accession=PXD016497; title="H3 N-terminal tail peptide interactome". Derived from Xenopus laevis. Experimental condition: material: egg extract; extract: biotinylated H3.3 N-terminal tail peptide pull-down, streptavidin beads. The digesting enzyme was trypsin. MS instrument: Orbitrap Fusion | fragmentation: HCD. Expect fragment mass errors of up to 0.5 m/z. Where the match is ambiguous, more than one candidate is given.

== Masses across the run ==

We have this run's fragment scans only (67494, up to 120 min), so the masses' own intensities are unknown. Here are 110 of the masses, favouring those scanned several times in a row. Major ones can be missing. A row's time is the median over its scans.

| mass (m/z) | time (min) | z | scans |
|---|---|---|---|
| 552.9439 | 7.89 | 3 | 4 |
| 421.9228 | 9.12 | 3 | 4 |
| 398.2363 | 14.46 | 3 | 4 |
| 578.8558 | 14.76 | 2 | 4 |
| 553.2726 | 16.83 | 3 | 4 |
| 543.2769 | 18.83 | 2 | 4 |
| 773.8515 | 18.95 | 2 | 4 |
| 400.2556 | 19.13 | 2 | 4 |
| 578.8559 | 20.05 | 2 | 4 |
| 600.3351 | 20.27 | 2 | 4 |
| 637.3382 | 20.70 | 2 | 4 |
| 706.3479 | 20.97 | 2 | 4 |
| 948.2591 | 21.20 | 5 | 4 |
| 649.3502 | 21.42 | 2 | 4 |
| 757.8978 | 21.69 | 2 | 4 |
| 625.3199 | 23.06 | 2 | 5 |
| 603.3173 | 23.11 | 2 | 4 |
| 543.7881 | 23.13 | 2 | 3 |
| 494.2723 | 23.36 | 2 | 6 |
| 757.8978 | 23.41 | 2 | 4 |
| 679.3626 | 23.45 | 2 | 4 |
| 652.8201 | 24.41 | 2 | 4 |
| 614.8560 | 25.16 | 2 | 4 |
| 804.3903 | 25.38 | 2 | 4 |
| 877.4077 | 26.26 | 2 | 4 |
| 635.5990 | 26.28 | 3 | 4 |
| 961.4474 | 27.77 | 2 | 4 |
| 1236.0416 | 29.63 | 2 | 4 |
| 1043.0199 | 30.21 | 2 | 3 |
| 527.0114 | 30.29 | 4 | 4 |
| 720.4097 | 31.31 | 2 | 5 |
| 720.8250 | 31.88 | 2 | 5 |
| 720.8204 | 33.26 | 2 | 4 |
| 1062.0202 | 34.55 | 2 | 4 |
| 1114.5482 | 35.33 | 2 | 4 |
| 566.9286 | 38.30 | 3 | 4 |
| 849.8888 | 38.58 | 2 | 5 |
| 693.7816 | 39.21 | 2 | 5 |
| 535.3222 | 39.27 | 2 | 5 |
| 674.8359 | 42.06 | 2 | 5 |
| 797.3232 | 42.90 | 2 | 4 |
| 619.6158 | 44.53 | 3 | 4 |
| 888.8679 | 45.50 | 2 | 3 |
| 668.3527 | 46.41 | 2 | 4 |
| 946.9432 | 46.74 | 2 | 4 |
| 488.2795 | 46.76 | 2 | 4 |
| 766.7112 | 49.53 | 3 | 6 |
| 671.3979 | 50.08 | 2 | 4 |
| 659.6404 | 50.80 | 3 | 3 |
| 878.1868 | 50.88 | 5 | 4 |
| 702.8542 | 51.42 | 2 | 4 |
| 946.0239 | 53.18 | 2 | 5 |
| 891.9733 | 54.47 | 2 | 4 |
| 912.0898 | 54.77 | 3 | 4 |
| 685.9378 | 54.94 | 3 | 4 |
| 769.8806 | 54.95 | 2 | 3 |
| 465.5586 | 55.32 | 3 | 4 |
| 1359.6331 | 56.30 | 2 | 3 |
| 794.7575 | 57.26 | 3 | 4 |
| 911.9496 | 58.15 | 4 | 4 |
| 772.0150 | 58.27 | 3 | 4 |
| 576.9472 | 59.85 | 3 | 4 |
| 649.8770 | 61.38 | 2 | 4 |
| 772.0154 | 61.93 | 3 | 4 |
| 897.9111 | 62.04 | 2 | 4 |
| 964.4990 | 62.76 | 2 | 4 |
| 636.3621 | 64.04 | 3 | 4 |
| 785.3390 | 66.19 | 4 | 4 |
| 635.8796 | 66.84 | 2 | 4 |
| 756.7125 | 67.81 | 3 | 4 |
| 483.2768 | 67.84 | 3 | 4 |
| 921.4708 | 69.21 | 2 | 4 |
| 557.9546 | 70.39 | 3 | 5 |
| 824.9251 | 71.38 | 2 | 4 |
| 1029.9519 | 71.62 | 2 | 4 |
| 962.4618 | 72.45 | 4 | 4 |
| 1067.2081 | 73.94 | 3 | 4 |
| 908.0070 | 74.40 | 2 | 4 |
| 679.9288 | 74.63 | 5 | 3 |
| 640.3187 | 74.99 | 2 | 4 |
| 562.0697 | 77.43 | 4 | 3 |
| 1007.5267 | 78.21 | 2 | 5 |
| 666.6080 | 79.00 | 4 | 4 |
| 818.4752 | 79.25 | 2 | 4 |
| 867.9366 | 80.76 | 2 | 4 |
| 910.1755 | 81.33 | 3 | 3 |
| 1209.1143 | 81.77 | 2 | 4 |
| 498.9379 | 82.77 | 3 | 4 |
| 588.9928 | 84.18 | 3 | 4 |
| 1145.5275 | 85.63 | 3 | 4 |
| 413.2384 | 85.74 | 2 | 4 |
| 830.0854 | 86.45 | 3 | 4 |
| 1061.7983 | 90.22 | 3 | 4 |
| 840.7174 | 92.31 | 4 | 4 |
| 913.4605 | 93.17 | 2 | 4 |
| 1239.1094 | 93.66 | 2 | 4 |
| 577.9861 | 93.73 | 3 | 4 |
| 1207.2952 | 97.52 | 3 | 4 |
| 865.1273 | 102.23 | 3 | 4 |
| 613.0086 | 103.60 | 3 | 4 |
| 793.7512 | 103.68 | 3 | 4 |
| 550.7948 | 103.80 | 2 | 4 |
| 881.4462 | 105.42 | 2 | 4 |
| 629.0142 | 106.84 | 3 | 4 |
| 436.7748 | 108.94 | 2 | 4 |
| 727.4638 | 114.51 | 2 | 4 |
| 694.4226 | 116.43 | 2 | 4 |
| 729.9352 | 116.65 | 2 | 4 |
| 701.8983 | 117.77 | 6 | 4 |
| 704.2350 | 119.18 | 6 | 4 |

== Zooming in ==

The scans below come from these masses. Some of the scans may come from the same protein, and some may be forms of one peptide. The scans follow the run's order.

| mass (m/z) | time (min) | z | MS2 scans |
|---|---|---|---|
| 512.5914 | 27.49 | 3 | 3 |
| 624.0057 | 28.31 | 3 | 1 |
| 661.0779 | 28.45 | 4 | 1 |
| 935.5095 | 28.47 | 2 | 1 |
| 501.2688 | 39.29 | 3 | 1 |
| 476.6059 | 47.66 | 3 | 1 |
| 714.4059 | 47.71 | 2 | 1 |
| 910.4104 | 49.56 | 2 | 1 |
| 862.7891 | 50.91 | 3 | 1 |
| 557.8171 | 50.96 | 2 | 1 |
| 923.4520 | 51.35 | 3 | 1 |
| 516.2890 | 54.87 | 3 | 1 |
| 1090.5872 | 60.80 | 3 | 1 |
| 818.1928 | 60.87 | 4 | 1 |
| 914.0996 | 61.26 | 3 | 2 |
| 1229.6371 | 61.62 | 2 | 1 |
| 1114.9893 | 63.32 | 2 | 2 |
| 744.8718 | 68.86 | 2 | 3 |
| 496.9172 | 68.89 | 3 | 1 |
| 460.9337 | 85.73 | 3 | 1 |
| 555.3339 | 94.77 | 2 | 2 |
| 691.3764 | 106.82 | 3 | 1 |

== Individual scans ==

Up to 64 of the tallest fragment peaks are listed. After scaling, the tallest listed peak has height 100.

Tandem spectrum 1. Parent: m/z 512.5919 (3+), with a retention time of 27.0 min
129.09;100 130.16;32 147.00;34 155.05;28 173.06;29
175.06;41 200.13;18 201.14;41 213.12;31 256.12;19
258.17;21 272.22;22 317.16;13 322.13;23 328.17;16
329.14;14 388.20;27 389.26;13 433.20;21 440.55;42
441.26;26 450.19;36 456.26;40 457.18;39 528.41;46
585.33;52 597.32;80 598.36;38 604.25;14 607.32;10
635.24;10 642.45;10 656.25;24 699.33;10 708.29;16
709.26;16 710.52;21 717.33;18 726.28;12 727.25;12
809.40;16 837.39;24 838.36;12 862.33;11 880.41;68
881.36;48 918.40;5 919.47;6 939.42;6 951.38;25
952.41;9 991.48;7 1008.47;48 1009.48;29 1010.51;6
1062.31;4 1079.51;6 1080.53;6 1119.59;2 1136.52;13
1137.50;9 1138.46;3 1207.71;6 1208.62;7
Assignments:
| m/z | ion |
|---|---|
| 175.06 | y1 +R |
| 322.13 | y2 +F |
| 450.19 | y3 +Q |
| 597.32 | y4 +F |
| 726.28 | y5 +E |
| 809.40 | y6 +T(-18.01) |
| 880.41 | y7 +A |
| 440.55 | y7 2+ |
| 951.38 | y8 +A |
| 1008.47 | y9 +G |
| 1079.51 | y10 +A |
| 1136.52 | y11 +G |
| 1207.71 | y12 +A |
| 604.25 | y12 2+ |
| 200.13 | b2 +KA |
| 585.33 | b7 |
| 656.25 | b8 +A |
| 939.42 | b11 +AT(-18.01)E |
| 433.20 | y3-NH3 |
| 708.29 | y5-H2O |
| 991.48 | y9-NH3 |
| 1119.59 | y11-NH3 |
| 709.26 | y5-NH3 or b9-H2O |
| 598.36 | y4 M+1 |
| 881.36 | y7 M+1 |
| 952.41 | y8 M+1 |
| 1009.48 | y9 M+1 |
| 1137.50 | y11 M+1 |
Suggested sequence: KAEAGAGAAT(-18.01)EFQFR (leaning) or KAEAGAGAATE(-18.01)FQFR (doubtful)

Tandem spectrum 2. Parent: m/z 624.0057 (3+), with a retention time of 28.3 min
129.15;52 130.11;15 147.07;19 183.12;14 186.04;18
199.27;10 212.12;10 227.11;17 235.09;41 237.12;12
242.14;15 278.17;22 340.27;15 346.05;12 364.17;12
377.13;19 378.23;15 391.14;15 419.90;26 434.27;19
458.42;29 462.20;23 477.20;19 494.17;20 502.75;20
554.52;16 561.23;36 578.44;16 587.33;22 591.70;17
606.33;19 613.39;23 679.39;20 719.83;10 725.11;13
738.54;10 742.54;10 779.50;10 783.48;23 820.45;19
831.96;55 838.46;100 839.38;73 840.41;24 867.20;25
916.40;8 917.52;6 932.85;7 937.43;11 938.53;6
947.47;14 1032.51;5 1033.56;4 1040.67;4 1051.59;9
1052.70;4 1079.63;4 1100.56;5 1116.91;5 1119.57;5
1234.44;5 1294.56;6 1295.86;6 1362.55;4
Assignments:
| m/z | ion |
|---|---|
| 147.07 | y1 +K |
| 278.17 | y2 +M |
| 377.13 | y3 +V |
| 838.46 | y7 |
| 419.90 | y7 2+ |
| 937.43 | y8 +V |
| 1051.59 | y9 +N |
| 1294.56 | y11 +DK |
| 867.20 | y15 2+ |
| 578.44 | y15 3+ |
| 235.09 | b2 +HP |
| 364.17 | b3 +E |
| 477.20 | b4 +L |
| 1032.51 | b9 |
| 129.15 | y1-H2O |
| 820.45 | y7-H2O |
| 916.40 | b8-NH3 |
| 458.42 | b8-H2O 2+ |
| 613.39 | b11-H2O 2+ |
| 738.54 | b13-H2O 2+ |
| 346.05 | b6 2+ or b3-H2O |
| 938.53 | y8 M+1 |
| 1033.56 | b9 M+1 |
| 1052.70 | y9 M+1 |
Suggested sequence: HPELVDKNVPNLHVMK (confident)

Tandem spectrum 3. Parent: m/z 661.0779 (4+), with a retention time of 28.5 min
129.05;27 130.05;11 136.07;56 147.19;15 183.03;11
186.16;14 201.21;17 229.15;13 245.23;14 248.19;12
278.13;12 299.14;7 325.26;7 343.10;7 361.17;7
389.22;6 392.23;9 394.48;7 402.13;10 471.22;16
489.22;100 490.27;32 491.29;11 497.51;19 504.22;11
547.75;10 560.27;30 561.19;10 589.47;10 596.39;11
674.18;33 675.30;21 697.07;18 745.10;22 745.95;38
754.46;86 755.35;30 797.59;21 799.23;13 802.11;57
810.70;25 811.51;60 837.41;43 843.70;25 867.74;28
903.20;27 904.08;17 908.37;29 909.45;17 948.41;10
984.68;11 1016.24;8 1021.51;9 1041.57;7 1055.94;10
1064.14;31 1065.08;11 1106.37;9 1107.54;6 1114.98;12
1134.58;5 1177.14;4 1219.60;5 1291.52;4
Assignments:
| m/z | ion |
|---|---|
| 147.19 | y1 +K |
| 248.19 | y2 +T |
| 392.23 | y4 +GS |
| 489.22 | y5 +P |
| 245.23 | y5 2+ |
| 560.27 | y6 +A |
| 674.18 | y7 +N |
| 837.41 | y8 +Y |
| 908.37 | y9 +A |
| 1021.51 | y10 +I |
| 1134.58 | y11 +I |
| 1064.14 | y19 2+ |
| 1114.98 | y20 2+ +T |
| 843.70 | y23 3+ +DGQ |
| 229.15 | b2 +LD |
| 504.22 | b9 2+ |
| 1291.52 | b11 +RQ |
| 754.46 | b13 2+ +ES |
| 810.70 | b14 2+ +I |
| 867.74 | b15 2+ +I |
| 903.20 | b16 2+ +A |
| 984.68 | b17 2+ +Y |
| 1041.57 | b18 2+ +N |
| 129.05 | y1-H2O |
| 471.22 | y5-H2O |
| 802.11 | b14-H2O 2+ |
| 136.07 | Imm-Y |
| 490.27 | y5 M+1 |
| 561.19 | y6 M+1 |
| 909.45 | y9 M+1 |
Suggested sequence: LDGQTPHEERQESIIAYNAPGSTK (confident)

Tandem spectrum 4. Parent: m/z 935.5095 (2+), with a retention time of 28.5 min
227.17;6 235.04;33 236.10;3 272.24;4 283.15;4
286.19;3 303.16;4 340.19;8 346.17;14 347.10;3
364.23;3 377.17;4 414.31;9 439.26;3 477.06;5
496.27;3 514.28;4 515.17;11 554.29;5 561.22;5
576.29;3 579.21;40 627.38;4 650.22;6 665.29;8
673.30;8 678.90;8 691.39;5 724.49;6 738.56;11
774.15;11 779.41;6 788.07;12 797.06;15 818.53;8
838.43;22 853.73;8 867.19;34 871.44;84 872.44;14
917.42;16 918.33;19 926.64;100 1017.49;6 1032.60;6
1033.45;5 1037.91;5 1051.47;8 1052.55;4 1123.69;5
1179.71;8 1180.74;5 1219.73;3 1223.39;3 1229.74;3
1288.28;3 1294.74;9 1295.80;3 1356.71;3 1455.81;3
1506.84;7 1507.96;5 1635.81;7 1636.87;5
The same neutral mass as scan 2, in a different charge state and at about the same time. Shared peaks include scan 2's b3, b4, b9, y3, y7, y9, y11 and y15 2+.
Assignments:
| m/z | ion |
|---|---|
| 377.17 | y3 +VMK |
| 514.28 | y4 +H |
| 627.38 | y5 +L |
| 838.43 | y7 +PN |
| 1051.47 | y9 +NV |
| 1179.71 | y10 +K |
| 1294.74 | y11 +D |
| 1506.84 | y13 +LV |
| 1635.81 | y14 +E |
| 818.53 | y14 2+ |
| 867.19 | y15 2+ +P |
| 235.04 | b2 +HP |
| 364.23 | b3 +E |
| 477.06 | b4 +L |
| 576.29 | b5 +V |
| 691.39 | b6 +D |
| 1032.60 | b9 +KNV |
| 1356.71 | b12 +PNL |
| 797.06 | b14 2+ +HV |
| 496.27 | y4-H2O |
| 724.49 | y6-NH3 |
| 346.17 | b3-H2O |
| 673.30 | b6-H2O |
| 738.56 | b13-H2O 2+ |
| 788.07 | b14-H2O 2+ |
| 926.64 | p-H2O 2+ |
| 1052.55 | y9 M+1 |
| 1180.74 | y10 M+1 |
| 1295.80 | y11 M+1 |
| 1507.96 | y13 M+1 |
| 1636.87 | y14 M+1 |
Suggested sequence: HPELVDKNVPNLHVMK (fairly confident)

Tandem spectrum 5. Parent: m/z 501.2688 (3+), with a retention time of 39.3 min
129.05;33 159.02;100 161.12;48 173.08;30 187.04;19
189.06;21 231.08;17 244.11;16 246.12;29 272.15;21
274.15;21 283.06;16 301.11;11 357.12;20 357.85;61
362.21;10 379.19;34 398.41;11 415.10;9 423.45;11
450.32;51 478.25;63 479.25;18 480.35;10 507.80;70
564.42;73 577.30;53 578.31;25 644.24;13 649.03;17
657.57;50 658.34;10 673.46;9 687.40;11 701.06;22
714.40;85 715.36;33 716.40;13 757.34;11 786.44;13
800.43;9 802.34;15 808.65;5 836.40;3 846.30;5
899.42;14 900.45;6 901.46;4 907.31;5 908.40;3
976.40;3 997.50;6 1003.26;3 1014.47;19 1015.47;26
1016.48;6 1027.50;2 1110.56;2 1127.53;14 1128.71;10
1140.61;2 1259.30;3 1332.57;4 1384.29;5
Assignments:
| m/z | ion |
|---|---|
| 379.19 | y3 +FGR |
| 478.25 | y4 +V |
| 577.30 | y5 +V |
| 714.40 | y6 +H |
| 357.85 | y6 2+ |
| 899.42 | y8 +GK |
| 450.32 | y8 2+ |
| 1014.47 | y9 +D |
| 507.80 | y9 2+ |
| 1127.53 | y10 +L |
| 564.42 | y10 2+ |
| 657.57 | y11 2+ +W |
| 701.06 | y12 2+ +S |
| 189.06 | b2 +TS |
| 362.21 | y3-NH3 |
| 997.50 | y9-NH3 |
| 1110.56 | y10-NH3 |
| 357.12 | b3-H2O |
| 161.12 | a2 |
| 159.02 | Imm-W |
| 479.25 | y4 M+1 |
| 578.31 | y5 M+1 |
| 715.36 | y6 M+1 |
| 900.45 | y8 M+1 |
| 1128.71 | y10 M+1 |
Suggested sequence: TSWLDGKHVVFGR (confident)

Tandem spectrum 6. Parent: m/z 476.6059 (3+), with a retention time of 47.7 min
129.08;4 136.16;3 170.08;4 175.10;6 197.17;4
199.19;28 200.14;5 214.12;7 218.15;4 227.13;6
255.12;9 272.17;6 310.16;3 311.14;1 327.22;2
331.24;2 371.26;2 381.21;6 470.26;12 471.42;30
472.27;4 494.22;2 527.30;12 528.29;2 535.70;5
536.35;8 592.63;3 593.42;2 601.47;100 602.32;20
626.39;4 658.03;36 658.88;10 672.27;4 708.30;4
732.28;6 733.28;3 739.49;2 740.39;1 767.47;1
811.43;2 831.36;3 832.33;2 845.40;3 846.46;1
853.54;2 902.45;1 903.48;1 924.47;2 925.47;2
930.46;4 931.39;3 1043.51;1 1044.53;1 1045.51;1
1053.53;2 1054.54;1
Assignments:
| m/z | ion |
|---|---|
| 175.10 | y1 +R |
| 272.17 | y2 +P |
| 470.26 | y4 +VV |
| 672.27 | y6 +SD |
| 471.42 | y8 2+ +LR |
| 535.70 | y9 2+ +E |
| 601.47 | y10 2+ +M |
| 658.03 | y11 2+ +I |
| 227.13 | b2 +II |
| 255.12 | y2-NH3 |
| 924.47 | y8-NH3 |
| 1053.53 | y9-NH3 |
| 199.19 | a2 |
| 1054.54 | y9-NH3 M+1 |
Suggested sequence: IIMELRSDVVPR (confident)

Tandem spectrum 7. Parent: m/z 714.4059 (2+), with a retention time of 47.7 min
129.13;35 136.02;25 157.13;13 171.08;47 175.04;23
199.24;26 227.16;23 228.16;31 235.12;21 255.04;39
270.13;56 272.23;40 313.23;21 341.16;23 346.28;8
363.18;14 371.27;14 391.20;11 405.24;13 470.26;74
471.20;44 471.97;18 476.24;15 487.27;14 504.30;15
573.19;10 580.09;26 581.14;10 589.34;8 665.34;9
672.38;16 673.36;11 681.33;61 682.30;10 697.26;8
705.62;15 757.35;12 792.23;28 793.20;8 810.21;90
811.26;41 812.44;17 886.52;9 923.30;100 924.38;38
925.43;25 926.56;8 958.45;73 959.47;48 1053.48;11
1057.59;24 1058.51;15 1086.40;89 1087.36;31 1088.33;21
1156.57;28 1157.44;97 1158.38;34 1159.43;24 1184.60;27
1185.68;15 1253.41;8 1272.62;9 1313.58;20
Same neutral mass as scan 6, in a different charge state and at about the same time. The peaks in common include scan 6's b2, y1, y2, y4 and y6.
Assignments:
| m/z | ion |
|---|---|
| 175.04 | y1 +R |
| 272.23 | y2 +P |
| 371.27 | y3 +V |
| 470.26 | y4 +V |
| 672.38 | y6 +SD |
| 227.16 | b2 +II |
| 487.27 | b4 +ME |
| 958.45 | b8 |
| 1057.59 | b9 +V |
| 1156.57 | b10 +V |
| 157.13 | y1-H2O |
| 1053.48 | y9-NH3 |
| 1184.60 | y10-NH3 |
| 199.24 | a2 |
| 705.62 | p-H2O 2+ |
| 959.47 | b8 M+1 |
| 1058.51 | b9 M+1 |
| 1185.68 | y10-NH3 M+1 |
Suggested sequence: IIMELRSDVVPR (confident)

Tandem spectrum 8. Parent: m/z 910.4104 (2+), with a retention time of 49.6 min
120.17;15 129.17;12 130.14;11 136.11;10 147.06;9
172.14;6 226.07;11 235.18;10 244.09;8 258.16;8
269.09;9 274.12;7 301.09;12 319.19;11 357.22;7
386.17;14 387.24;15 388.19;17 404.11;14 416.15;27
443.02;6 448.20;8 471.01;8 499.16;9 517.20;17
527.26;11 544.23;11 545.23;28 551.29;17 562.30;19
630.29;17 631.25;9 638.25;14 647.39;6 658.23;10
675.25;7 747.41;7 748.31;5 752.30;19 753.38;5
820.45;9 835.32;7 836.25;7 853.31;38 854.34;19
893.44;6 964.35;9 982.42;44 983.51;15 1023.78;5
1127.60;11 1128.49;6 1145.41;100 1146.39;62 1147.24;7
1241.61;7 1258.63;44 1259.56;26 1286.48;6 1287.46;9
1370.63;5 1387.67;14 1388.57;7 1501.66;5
Assignments:
| m/z | ion |
|---|---|
| 147.06 | y1 +K |
| 404.11 | y3 +QE |
| 551.29 | y4 +F |
| 638.25 | y5 +S |
| 752.30 | y6 +N |
| 853.31 | y7 +T |
| 982.42 | y8 +E |
| 1145.41 | y9 +Y |
| 1258.63 | y10 +I |
| 1387.67 | y11 +E |
| 1501.66 | y12 +N |
| 319.19 | b4 |
| 562.30 | b6 +NE |
| 675.25 | b7 +I |
| 129.17 | y1-H2O |
| 258.16 | y2-H2O |
| 386.17 | y3-H2O |
| 387.24 | y3-NH3 |
| 835.32 | y7-H2O |
| 964.35 | y8-H2O |
| 1370.63 | y11-NH3 |
| 244.09 | b3-H2O |
| 301.09 | b4-H2O |
| 416.15 | b5-NH3 |
| 544.23 | b6-H2O |
| 545.23 | b6-NH3 |
| 658.23 | b7-NH3 |
| 820.45 | b8-H2O |
| 647.39 | a7 |
| 120.17 | Imm-F |
| 136.11 | Imm-Y |
| 753.38 | y6 M+1 |
| 854.34 | y7 M+1 |
| 983.51 | y8 M+1 |
| 1146.39 | y9 M+1 |
| 1259.56 | y10 M+1 |
Suggested sequence: GGFGNEIYETNSFQEK (confident)

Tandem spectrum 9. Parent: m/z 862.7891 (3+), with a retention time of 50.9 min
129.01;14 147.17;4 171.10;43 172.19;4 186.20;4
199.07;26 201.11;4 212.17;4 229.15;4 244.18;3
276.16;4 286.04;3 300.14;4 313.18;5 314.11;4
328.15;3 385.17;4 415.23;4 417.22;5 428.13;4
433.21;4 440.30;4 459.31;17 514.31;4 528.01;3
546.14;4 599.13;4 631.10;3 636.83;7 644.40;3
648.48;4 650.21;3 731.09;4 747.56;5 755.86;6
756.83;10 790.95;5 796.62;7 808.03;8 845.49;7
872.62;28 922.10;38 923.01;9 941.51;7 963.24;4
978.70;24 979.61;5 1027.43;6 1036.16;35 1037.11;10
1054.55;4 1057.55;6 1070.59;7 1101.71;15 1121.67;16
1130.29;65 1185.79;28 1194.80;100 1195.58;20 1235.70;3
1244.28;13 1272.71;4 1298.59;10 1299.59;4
Assignments:
| m/z | ion |
|---|---|
| 147.17 | y1 +K |
| 459.31 | y4 +PSK |
| 644.40 | y6 +GK |
| 1272.71 | y12 |
| 636.83 | y12 2+ |
| 808.03 | y15 2+ +NLD |
| 872.62 | y16 2+ +E |
| 922.10 | y17 2+ +V |
| 978.70 | y18 2+ +I |
| 1036.16 | y19 2+ +D |
| 1101.71 | y20 2+ +M |
| 1130.29 | y21 2+ +G |
| 1194.80 | y22 2+ +E |
| 1244.28 | y23 2+ +V |
| 199.07 | b2 +VV |
| 328.15 | b3 +E |
| 385.17 | b4 +G |
| 631.10 | b6 +MD |
| 129.01 | y1-H2O |
| 1185.79 | y22-H2O 2+ |
| 171.10 | a2 |
| 300.14 | a3 |
Suggested sequence: VVEGMDIVENLDRLGSQSGKPSKK (confident)

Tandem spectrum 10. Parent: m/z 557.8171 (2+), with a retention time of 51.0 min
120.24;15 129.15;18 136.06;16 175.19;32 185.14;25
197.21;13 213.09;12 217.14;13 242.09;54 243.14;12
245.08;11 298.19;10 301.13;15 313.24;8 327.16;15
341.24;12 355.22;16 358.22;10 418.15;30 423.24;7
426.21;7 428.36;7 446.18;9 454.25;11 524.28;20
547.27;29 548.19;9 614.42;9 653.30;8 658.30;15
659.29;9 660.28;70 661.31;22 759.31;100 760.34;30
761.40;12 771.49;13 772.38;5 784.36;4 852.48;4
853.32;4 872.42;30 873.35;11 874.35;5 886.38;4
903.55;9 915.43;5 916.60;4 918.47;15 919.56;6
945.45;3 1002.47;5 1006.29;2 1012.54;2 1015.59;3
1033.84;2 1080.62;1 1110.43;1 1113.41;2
Assignments:
| m/z | ion |
|---|---|
| 175.19 | y1 +R |
| 418.15 | y4 +GAD |
| 547.27 | y5 +E |
| 660.28 | y6 +L |
| 759.31 | y7 +V |
| 872.42 | y8 +I |
| 129.15 | b2 +GA |
| 242.09 | b3 +L |
| 355.22 | b4 +I |
| 454.25 | b5 +V |
| 327.16 | a4 |
| 426.21 | a5 |
| 661.31 | y6 M+1 |
| 760.34 | y7 M+1 |
| 873.35 | y8 M+1 |
Suggested sequence: GALIVLEGADR isolated at M+1 (confident)

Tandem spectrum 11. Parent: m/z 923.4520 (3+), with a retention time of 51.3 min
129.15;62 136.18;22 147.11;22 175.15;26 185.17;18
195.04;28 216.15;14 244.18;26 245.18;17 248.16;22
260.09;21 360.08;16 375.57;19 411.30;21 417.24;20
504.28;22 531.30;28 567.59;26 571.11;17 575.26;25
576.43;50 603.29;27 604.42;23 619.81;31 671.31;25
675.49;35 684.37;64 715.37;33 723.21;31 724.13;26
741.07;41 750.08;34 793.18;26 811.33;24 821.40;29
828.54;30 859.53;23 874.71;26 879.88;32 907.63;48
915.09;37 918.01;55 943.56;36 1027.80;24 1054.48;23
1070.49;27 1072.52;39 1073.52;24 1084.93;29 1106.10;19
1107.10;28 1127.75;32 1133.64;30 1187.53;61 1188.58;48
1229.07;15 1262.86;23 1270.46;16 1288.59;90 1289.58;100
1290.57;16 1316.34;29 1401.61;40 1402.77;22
Assignments:
| m/z | ion |
|---|---|
| 175.15 | y1 +R |
| 417.24 | y3 +LE |
| 715.37 | y6 +NAI |
| 828.54 | y7 +I |
| 943.56 | y8 +D |
| 1072.52 | y9 +E |
| 1187.53 | y10 +D |
| 1288.59 | y11 +T |
| 1401.61 | y12 +I |
| 1316.34 | y24 2+ |
| 195.04 | b2 +HG |
| 504.28 | b5 +ATH |
| 603.29 | b6 +V |
| 375.57 | b7 2+ +F |
| 821.40 | b8 +A |
| 411.30 | b8 2+ |
| 576.43 | b11 2+ +SKD |
| 619.81 | b12 2+ +S |
| 684.37 | b13 2+ +E |
| 741.07 | b14 2+ +I |
| 1027.80 | b19 2+ |
| 1084.93 | b20 2+ +N |
| 811.33 | y7-NH3 |
| 1054.48 | y9-H2O |
| 248.16 | b3-H2O |
| 675.49 | b13-H2O 2+ |
| 575.26 | a6 |
| 1073.52 | y9 M+1 |
| 1188.58 | y10 M+1 |
| 1402.77 | y12 M+1 |
Suggested sequence: HGATHVFASKDSEITDEDINAILER (confident)

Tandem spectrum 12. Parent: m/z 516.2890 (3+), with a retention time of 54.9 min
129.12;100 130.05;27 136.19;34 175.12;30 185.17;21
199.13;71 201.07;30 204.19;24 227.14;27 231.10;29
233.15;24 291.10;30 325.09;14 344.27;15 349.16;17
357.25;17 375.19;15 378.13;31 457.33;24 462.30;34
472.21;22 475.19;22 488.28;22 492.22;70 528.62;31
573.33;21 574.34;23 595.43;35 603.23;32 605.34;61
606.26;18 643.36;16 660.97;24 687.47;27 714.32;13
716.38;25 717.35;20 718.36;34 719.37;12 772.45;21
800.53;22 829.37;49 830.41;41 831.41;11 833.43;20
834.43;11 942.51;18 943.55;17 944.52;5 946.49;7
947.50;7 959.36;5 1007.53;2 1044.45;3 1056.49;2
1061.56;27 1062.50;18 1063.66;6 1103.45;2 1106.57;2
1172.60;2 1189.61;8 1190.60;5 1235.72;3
Assignments:
| m/z | ion |
|---|---|
| 204.19 | y2 +GK |
| 291.10 | y3 +S |
| 378.13 | y4 +S |
| 492.22 | y5 +N |
| 605.34 | y6 +L |
| 718.36 | y7 +I |
| 833.43 | y8 +D |
| 946.49 | y9 +I |
| 1061.56 | y10 +D |
| 1189.61 | y11 +K |
| 595.43 | y11 2+ |
| 660.97 | y12 2+ +M |
| 227.14 | b2 +IL |
| 714.32 | b6 |
| 829.37 | b7 +D |
| 942.51 | b8 +I |
| 472.21 | b8 2+ |
| 528.62 | b9 2+ +L |
| 129.12 | y1-H2O |
| 475.19 | y5-NH3 |
| 1044.45 | y10-NH3 |
| 199.13 | a2 |
| 573.33 | a5 |
| 606.26 | y6 M+1 |
| 719.37 | y7 M+1 |
| 834.43 | y8 M+1 |
| 1062.50 | y10 M+1 |
| 1190.60 | y11 M+1 |
Suggested sequence: ILMKDIDILNSSGK (confident)

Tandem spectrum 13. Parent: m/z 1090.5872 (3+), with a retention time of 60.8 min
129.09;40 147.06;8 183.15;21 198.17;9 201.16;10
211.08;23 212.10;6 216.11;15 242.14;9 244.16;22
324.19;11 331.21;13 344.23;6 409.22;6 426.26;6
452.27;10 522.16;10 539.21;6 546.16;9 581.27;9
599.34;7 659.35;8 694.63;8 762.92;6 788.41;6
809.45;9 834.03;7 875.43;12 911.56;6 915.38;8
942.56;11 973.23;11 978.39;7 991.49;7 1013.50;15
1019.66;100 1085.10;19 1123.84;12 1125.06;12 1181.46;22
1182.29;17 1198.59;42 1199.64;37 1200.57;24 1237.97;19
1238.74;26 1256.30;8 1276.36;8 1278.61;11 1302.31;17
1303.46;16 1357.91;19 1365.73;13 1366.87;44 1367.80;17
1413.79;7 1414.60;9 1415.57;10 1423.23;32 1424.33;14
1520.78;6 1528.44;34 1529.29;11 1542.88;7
Assignments:
| m/z | ion |
|---|---|
| 147.06 | y1 +K |
| 244.16 | y2 +P |
| 331.21 | y3 +S |
| 546.16 | y5 +QS |
| 659.35 | y6 +I |
| 788.41 | y7 +E |
| 875.43 | y8 +S |
| 1198.59 | y11 +PLI |
| 1413.79 | y13 +SK |
| 942.56 | y17 2+ |
| 1123.84 | y21 2+ |
| 1237.97 | y23 2+ +LD |
| 1302.31 | y24 2+ +E |
| 1423.23 | y26 2+ +IQ |
| 216.11 | b2 +SK |
| 426.26 | b4 +PI |
| 539.21 | b5 +I |
| 1085.10 | b20 2+ |
| 129.09 | y1-H2O |
| 198.17 | b2-H2O |
| 409.22 | b4-NH3 |
| 1199.64 | y11 M+1 |
Suggested sequence: SKPIIQELDTSSSQTLQSKPLISEIQSSPK (confident)

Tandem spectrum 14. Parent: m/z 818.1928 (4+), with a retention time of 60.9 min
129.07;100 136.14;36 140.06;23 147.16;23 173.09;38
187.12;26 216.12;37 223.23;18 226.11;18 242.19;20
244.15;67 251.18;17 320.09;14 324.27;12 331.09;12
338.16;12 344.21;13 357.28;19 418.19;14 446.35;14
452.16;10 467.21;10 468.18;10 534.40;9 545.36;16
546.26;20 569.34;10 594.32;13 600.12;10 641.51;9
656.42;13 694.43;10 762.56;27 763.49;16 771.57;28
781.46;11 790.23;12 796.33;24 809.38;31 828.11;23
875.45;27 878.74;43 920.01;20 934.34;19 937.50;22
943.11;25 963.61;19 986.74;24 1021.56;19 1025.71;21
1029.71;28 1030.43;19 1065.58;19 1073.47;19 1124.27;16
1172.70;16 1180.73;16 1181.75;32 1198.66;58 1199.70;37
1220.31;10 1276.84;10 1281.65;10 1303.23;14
The same neutral mass as scan 13, at another charge and at about the same time. Recurring here: scan 13's b2, y1, y2, y3, y5, y8 and y11.
Assignments:
| m/z | ion |
|---|---|
| 147.16 | y1 +K |
| 244.15 | y2 +P |
| 331.09 | y3 +S |
| 418.19 | y4 +S |
| 546.26 | y5 +Q |
| 875.45 | y8 +SEI |
| 1198.66 | y11 +PLI |
| 771.57 | y14 2+ +QSK |
| 828.11 | y15 2+ +L |
| 878.74 | y16 2+ +T |
| 1029.71 | y19 2+ +SSQ |
| 216.12 | b2 +SK |
| 796.33 | b7 |
| 129.07 | y1-H2O |
| 226.11 | y2-H2O |
| 1281.65 | b12-H2O |
| 920.01 | b17-H2O 2+ |
| 963.61 | b18-H2O 2+ |
| 1199.70 | y11 M+1 |
Suggested sequence: SKPIIQELDTSSSQTLQSKPLISEIQSSPK (confident)

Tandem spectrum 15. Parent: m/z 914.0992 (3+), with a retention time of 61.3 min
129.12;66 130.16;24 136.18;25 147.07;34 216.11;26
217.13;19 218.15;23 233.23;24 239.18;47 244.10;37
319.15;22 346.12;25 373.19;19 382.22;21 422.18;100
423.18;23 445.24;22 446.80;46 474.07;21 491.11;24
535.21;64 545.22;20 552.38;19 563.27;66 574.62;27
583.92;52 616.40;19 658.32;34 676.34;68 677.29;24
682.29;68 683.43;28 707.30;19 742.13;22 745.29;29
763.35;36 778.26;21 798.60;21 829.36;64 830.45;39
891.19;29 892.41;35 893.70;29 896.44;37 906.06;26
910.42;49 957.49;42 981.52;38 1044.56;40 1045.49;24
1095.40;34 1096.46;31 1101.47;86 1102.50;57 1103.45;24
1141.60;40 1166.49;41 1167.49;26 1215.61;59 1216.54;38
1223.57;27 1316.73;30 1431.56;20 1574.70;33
Assignments:
| m/z | ion |
|---|---|
| 147.07 | y1 +K |
| 218.15 | y2 +A |
| 319.15 | y3 +T |
| 422.18 | y4 +C |
| 535.21 | y5 +I |
| 682.29 | y6 +F |
| 829.36 | y7 +F |
| 957.49 | y8 +Q |
| 1044.56 | y9 +S |
| 1101.47 | y10 +G |
| 1215.61 | y11 +N |
| 1316.73 | y12 +T |
| 1574.70 | y15 +GSN |
| 239.18 | b2 +HT |
| 563.27 | b6 |
| 676.34 | b7 +L |
| 382.22 | b8 2+ +S |
| 910.42 | b9 +M(+15.99) |
| 981.52 | b10 +A |
| 491.11 | b10 2+ |
| 1095.40 | b11 +N |
| 1166.49 | b12 +A |
| 583.92 | b12 2+ |
| 1223.57 | b13 +G |
| 129.12 | y1-H2O |
| 545.22 | b6-H2O |
| 658.32 | b7-H2O |
| 745.29 | b8-H2O |
| 707.30 | y13-NH3 2+ or y13-H2O 2+ |
| 763.35 | b8 or b16 2+ |
| 892.41 | b19 2+ or b9-H2O |
| 423.18 | y4 M+1 |
| 677.29 | b7 M+1 |
| 683.43 | y6 M+1 |
| 830.45 | y7 M+1 |
| 1045.49 | y9 M+1 |
| 1102.50 | y10 M+1 |
| 1167.49 | b12 M+1 |
| 1216.54 | y11 M+1 |
Suggested sequence: HTGPGILSM(+15.99)ANAGSNTNGSQFFICTAK (confident)

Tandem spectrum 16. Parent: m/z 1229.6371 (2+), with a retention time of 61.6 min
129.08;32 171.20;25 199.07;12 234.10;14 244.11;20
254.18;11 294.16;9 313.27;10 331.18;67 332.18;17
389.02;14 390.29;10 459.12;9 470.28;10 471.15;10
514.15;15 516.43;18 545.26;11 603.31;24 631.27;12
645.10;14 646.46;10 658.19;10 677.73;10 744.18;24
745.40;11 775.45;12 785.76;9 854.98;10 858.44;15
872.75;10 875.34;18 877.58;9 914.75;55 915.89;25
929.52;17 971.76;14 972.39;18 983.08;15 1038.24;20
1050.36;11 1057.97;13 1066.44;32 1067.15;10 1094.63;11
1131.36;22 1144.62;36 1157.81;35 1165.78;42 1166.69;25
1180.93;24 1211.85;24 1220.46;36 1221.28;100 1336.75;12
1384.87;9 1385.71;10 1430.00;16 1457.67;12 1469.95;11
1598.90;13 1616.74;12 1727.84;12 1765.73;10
Against scan 9, the neutral mass is about 128.09 Da lighter. Shared peaks include scan 9's b2 and b6. Moved by the same mass, divided by the ion's charge: that scan's y4 to 331.18 (y3 here), y6 to 516.43 (y5 here), y12 to 1144.62 (y11 here), y18 2+ to 914.75 (y17 2+ here), y21 2+ to 1066.44 (y20 2+ here).
Assignments:
| m/z | ion |
|---|---|
| 234.10 | y2 +SK |
| 331.18 | y3 +P |
| 459.12 | y4 +K |
| 516.43 | y5 +G |
| 603.31 | y6 +S |
| 875.34 | y9 +GSQ |
| 1144.62 | y11 +RL |
| 914.75 | y17 2+ |
| 1066.44 | y20 2+ +GMD |
| 199.07 | b2 +VV |
| 631.27 | b6 |
| 972.39 | b9 +IVE |
| 1727.84 | b16 |
| 129.08 | y1-H2O |
| 171.20 | a2 |
| 744.18 | b7 or y14 2+ |
| 858.44 | y9-NH3 or y16 2+ |
| 1220.46 | p-H2O 2+ |
Suggested sequence: VVEGMDIVENLDRLGSQSGKPSK (confident)

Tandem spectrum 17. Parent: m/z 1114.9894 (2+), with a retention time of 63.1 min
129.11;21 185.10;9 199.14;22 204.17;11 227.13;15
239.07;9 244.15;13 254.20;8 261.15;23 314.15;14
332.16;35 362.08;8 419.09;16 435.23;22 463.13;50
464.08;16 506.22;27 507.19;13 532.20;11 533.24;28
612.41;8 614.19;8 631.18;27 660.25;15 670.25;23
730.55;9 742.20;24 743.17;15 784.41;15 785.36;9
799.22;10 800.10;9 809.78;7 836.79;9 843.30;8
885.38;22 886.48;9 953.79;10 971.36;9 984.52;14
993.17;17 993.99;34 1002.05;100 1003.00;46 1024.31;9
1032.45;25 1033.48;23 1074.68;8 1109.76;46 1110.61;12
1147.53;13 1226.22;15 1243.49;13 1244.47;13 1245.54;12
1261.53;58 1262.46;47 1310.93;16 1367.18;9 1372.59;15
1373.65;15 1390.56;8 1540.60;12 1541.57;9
Assignments:
| m/z | ion |
|---|---|
| 204.17 | y2 +GK |
| 261.15 | y3 +G |
| 362.08 | y4 +T |
| 419.09 | y5 +G |
| 533.24 | y6 +N |
| 670.25 | y7 +H |
| 784.41 | y8 +N |
| 885.38 | y9 +T |
| 1032.45 | y10 +F |
| 1147.53 | y11 +D |
| 1261.53 | y13 +GG |
| 631.18 | y13 2+ |
| 1540.60 | y15 +C(+47.98)Q |
| 836.79 | y16 2+ +M |
| 1002.05 | y19 2+ +PSF |
| 227.13 | b2 +II |
| 129.11 | y1-H2O |
| 244.15 | y3-NH3 |
| 1243.49 | y13-H2O |
| 1244.47 | y13-NH3 |
| 1372.59 | y14-NH3 |
| 199.14 | a2 |
| 785.36 | y8 M+1 |
| 886.48 | y9 M+1 |
| 1245.54 | y13-NH3 M+1 |
| 1262.46 | y13 M+1 |
| 1373.65 | y14-NH3 M+1 |
Suggested sequence: IIPSFMC(+47.98)QGGDFTNHNGTGGK (fairly confident)

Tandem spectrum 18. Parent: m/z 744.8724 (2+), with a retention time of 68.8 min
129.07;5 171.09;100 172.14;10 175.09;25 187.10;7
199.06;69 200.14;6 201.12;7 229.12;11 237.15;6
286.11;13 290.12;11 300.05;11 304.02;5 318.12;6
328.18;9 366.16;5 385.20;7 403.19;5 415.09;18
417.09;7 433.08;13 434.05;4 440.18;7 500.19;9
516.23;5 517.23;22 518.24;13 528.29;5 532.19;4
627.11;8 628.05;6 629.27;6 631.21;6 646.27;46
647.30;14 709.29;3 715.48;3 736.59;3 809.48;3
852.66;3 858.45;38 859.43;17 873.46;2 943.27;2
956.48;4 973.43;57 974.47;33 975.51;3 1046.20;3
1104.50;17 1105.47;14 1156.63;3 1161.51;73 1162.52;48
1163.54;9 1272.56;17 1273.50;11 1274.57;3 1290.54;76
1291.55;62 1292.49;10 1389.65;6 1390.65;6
Relative to scan 16, this peptide measures about 969.53 Da lighter. The peaks in common include that scan's b2 and b6. Shifted by that mass: scan 16's y11 to 175.09 (y1 here).
Assignments:
| m/z | ion |
|---|---|
| 175.09 | y1 +R |
| 290.12 | y2 +D |
| 403.19 | y3 +L |
| 517.23 | y4 +N |
| 646.27 | y5 +E |
| 858.45 | y7 +IV |
| 973.43 | y8 +D |
| 1104.50 | y9 +M |
| 1161.51 | y10 +G |
| 1290.54 | y11 +E |
| 1389.65 | y12 +V |
| 199.06 | b2 +VV |
| 328.18 | b3 +E |
| 516.23 | b5 +GM |
| 631.21 | b6 +D |
| 500.19 | y4-NH3 |
| 956.48 | y8-NH3 |
| 1272.56 | y11-H2O |
| 171.09 | a2 |
| 300.05 | a3 |
| 647.30 | y5 M+1 |
| 859.43 | y7 M+1 |
| 974.47 | y8 M+1 |
| 1105.47 | y9 M+1 |
| 1162.52 | y10 M+1 |
| 1291.55 | y11 M+1 |
| 1390.65 | y12 M+1 |
Suggested sequence: VVEGMDIVENLDR (confident)

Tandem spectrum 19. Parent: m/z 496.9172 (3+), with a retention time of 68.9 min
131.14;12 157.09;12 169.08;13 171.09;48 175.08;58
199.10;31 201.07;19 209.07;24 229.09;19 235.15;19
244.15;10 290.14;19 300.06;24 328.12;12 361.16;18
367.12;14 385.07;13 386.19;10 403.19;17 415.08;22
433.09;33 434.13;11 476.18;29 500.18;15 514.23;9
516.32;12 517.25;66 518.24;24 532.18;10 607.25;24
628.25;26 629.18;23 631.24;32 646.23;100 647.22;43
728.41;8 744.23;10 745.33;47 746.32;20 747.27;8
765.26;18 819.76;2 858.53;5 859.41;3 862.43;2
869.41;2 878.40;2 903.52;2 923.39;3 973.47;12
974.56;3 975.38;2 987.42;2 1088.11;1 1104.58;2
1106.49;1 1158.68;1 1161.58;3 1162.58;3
The same neutral mass as scan 18, at another charge and at about the same time. Recurring here: that scan's y2, y3, y4, y5, y7, y8, y9 and y10.
Assignments:
| m/z | ion |
|---|---|
| 175.08 | y1 +R |
| 290.14 | y2 +D |
| 403.19 | y3 +L |
| 517.25 | y4 +N |
| 646.23 | y5 +E |
| 745.33 | y6 +V |
| 858.53 | y7 +I |
| 973.47 | y8 +D |
| 1104.58 | y9 +M |
| 1161.58 | y10 +G |
| 199.10 | b2 +VV |
| 328.12 | b3 +E |
| 516.32 | b5 +GM |
| 631.24 | b6 +D |
| 744.23 | b7 +I |
| 157.09 | y1-H2O |
| 500.18 | y4-NH3 |
| 628.25 | y5-H2O |
| 367.12 | b4-H2O |
| 171.09 | a2 |
| 300.06 | a3 |
| 518.24 | y4 M+1 |
| 647.22 | y5 M+1 |
| 746.32 | y6 M+1 |
| 859.41 | y7 M+1 |
| 974.56 | y8 M+1 |
| 1162.58 | y10 M+1 |
Suggested sequence: VVEGMDIVENLDR (confident)

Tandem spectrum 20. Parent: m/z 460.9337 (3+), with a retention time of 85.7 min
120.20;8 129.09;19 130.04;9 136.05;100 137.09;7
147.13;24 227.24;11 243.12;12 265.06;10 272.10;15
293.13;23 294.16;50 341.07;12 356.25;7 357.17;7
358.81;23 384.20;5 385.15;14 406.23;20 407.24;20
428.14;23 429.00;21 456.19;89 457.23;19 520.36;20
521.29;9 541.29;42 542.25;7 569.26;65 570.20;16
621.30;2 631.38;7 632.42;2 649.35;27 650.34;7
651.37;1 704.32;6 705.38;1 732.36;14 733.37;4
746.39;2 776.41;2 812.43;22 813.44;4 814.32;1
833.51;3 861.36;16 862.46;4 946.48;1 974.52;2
Assignments:
| m/z | ion |
|---|---|
| 147.13 | y1 +K |
| 294.16 | y2 +F |
| 407.24 | y3 +L |
| 520.36 | y4 +L |
| 649.35 | y5 +E |
| 812.43 | y6 +Y |
| 272.10 | b2 +DR |
| 385.15 | b3 +I |
| 456.19 | b4 +A |
| 569.26 | b5 +I |
| 732.36 | b6 +Y |
| 861.36 | b7 +E |
| 974.52 | b8 +L |
| 129.09 | y1-H2O |
| 631.38 | y5-H2O |
| 357.17 | a3 |
| 120.20 | Imm-F |
| 136.05 | Imm-Y |
| 457.23 | b4 M+1 |
| 521.29 | y4 M+1 |
| 570.20 | b5 M+1 |
| 632.42 | y5-H2O M+1 |
| 650.34 | y5 M+1 |
| 733.37 | b6 M+1 |
| 813.44 | y6 M+1 |
| 862.46 | b7 M+1 |
Suggested sequence: DRIAIYELLFK (confident)

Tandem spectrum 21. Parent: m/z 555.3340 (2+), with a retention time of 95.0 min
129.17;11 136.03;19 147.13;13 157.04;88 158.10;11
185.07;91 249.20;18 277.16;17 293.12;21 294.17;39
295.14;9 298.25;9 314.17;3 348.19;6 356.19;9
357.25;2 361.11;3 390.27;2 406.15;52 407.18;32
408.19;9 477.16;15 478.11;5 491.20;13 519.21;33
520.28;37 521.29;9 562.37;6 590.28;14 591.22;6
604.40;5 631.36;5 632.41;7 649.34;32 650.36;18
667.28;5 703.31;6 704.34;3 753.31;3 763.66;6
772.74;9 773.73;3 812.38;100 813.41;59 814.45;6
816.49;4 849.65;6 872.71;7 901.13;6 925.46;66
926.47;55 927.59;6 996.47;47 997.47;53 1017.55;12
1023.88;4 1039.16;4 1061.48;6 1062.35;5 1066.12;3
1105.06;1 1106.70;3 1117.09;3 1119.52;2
Relative to scan 20, the neutral mass is about 271.13 Da lighter. The peaks in common include that scan's y1, y2, y4, y5 and y6. Shifted by that mass: that scan's b4 to 185.07 (b2 here), b5 to 298.25 (b3 here), b7 to 590.28 (b5 here), b8 to 703.31 (b6 here).
Assignments:
| m/z | ion |
|---|---|
| 147.13 | y1 +K |
| 294.17 | y2 +F |
| 520.28 | y4 +LL |
| 649.34 | y5 +E |
| 812.38 | y6 +Y |
| 925.46 | y7 +I |
| 996.47 | y8 +A |
| 185.07 | b2 +IA |
| 298.25 | b3 +I |
| 590.28 | b5 +YE |
| 703.31 | b6 +L |
| 816.49 | b7 +L |
| 129.17 | y1-H2O |
| 277.16 | y2-NH3 |
| 390.27 | y3-NH3 |
| 631.36 | y5-H2O |
| 157.04 | a2 |
| 136.03 | Imm-Y |
| 521.29 | y4 M+1 |
| 591.22 | b5 M+1 |
| 650.36 | y5 M+1 |
| 704.34 | b6 M+1 |
| 813.41 | y6 M+1 |
Suggested sequence: IAIYELLFK (confident)

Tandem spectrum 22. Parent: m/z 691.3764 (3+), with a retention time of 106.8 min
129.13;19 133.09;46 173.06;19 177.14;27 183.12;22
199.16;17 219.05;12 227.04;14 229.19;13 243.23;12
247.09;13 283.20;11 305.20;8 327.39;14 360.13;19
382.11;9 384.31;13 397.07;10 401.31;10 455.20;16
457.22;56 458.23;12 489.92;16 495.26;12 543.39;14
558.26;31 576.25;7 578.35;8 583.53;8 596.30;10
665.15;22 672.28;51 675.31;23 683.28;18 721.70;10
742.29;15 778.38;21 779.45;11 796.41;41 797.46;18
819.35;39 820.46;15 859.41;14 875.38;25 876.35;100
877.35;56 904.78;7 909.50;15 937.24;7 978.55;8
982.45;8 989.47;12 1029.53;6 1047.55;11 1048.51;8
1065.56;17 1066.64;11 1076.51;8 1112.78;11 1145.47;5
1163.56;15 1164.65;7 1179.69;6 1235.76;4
Assignments:
| m/z | ion |
|---|---|
| 360.13 | y4 |
| 457.22 | y5 +P |
| 229.19 | y5 2+ |
| 558.26 | y6 +T |
| 672.28 | y7 +N |
| 819.35 | y8 +F |
| 876.35 | y9 +G |
| 989.47 | y10 +L |
| 495.26 | y10 2+ |
| 1076.51 | y11 +S |
| 1163.56 | y12 +S |
| 199.16 | b2 +TP |
| 596.30 | b6 |
| 683.28 | b7 +S |
| 796.41 | b8 +L |
| 909.50 | b9 +I |
| 1145.47 | y12-H2O |
| 578.35 | b6-H2O |
| 778.38 | b8-H2O |
| 978.55 | b10-H2O |
| 489.92 | b10-H2O 2+ |
| 1065.56 | b11-H2O |
| 1179.69 | b12-NH3 |
| 1235.76 | b13-H2O |
| 455.20 | a5 or b9 2+ |
| 458.23 | y5 M+1 |
| 779.45 | b8-H2O M+1 |
| 797.46 | b8 M+1 |
| 820.46 | y8 M+1 |
| 877.35 | y9 M+1 |
| 1066.64 | b11-H2O M+1 |
| 1164.65 | y12 M+1 |
Suggested sequence: TPGQVLSLISSLGFNTPAGGR (confident)

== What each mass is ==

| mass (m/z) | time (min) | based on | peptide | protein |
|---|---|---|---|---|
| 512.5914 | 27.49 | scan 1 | KAEAGAGAAT(-18.01)EFQFR (site uncertain) | rps10 |
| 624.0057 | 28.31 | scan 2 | HPELVDKNVPNLHVMK | a variant or close relative of rps10 |
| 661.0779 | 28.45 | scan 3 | LDGQTPHEERQESIIAYNAPGSTK | smarca5.S |
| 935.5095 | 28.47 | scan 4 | HPELVDKNVPNLHVMK | a variant or close relative of rps10 |
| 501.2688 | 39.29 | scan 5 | TSWLDGKHVVFGR | ppia.S |
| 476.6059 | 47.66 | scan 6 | IIMELRSDVVPR | ppia.S |
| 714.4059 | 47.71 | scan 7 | IIMELRSDVVPR | ppia.S |
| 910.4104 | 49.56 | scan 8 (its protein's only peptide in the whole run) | GGFGNEIYETNSFQEK | dtymk.S (rests on one peptide) |
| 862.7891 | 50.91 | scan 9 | VVEGMDIVENLDRLGSQSGKPSKK | ppia.S |
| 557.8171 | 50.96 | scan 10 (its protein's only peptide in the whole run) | GALIVLEGADR isolated at M+1 | dtymk.S (rests on one peptide) |
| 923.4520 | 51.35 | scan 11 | HGATHVFASKDSEITDEDINAILER | smarca5.S |
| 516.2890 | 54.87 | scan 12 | ILMKDIDILNSSGK | smarca5.S |
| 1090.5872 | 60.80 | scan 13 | SKPIIQELDTSSSQTLQSKPLISEIQSSPK | pih1d1.L |
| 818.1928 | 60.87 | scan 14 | SKPIIQELDTSSSQTLQSKPLISEIQSSPK | pih1d1.L |
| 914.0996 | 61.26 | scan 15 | HTGPGILSM(+15.99)ANAGSNTNGSQFFICTAK | ppia.S |
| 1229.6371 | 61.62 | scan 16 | VVEGMDIVENLDRLGSQSGKPSK | ppia.S |
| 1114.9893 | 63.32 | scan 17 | IIPSFMC(+47.98)QGGDFTNHNGTGGK | ppia.S |
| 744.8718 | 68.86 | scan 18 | VVEGMDIVENLDR | ppia.S |
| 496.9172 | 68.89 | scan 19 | VVEGMDIVENLDR | ppia.S |
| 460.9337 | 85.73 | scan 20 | DRIAIYELLFK | rps10 |
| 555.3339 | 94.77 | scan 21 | IAIYELLFK | rps10 |
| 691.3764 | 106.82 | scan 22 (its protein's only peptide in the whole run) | TPGQVLSLISSLGFNTPAGGR | mastl (rests on one peptide) |

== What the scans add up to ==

- Scans 1, 2, 4, 20 and 21: 4 peptides of Small ribosomal subunit protein eS10 (rps10, Q07254) or of its close relatives.
- Scans 3, 11 and 12: 3 peptides of ISWI protein (smarca5.S, Q6DFM0). These scans cover residues 420-433, 522-545 and 649-673 of its 1046 residues.
- Scans 5, 6, 7, 9, 15, 16, 17, 18 and 19: 7 peptides of Peptidyl-prolyl cis-trans isomerase (ppia.S, Q8AVP8). These scans cover residues 20-31, 56-76 and 92-155 of its 164 residues.
- Scans 8 and 10: 2 peptides of Thymidylate kinase (dtymk.S, A0A1L8G4G1). These scans cover residues 6-16 and 144-159 of its 216 residues.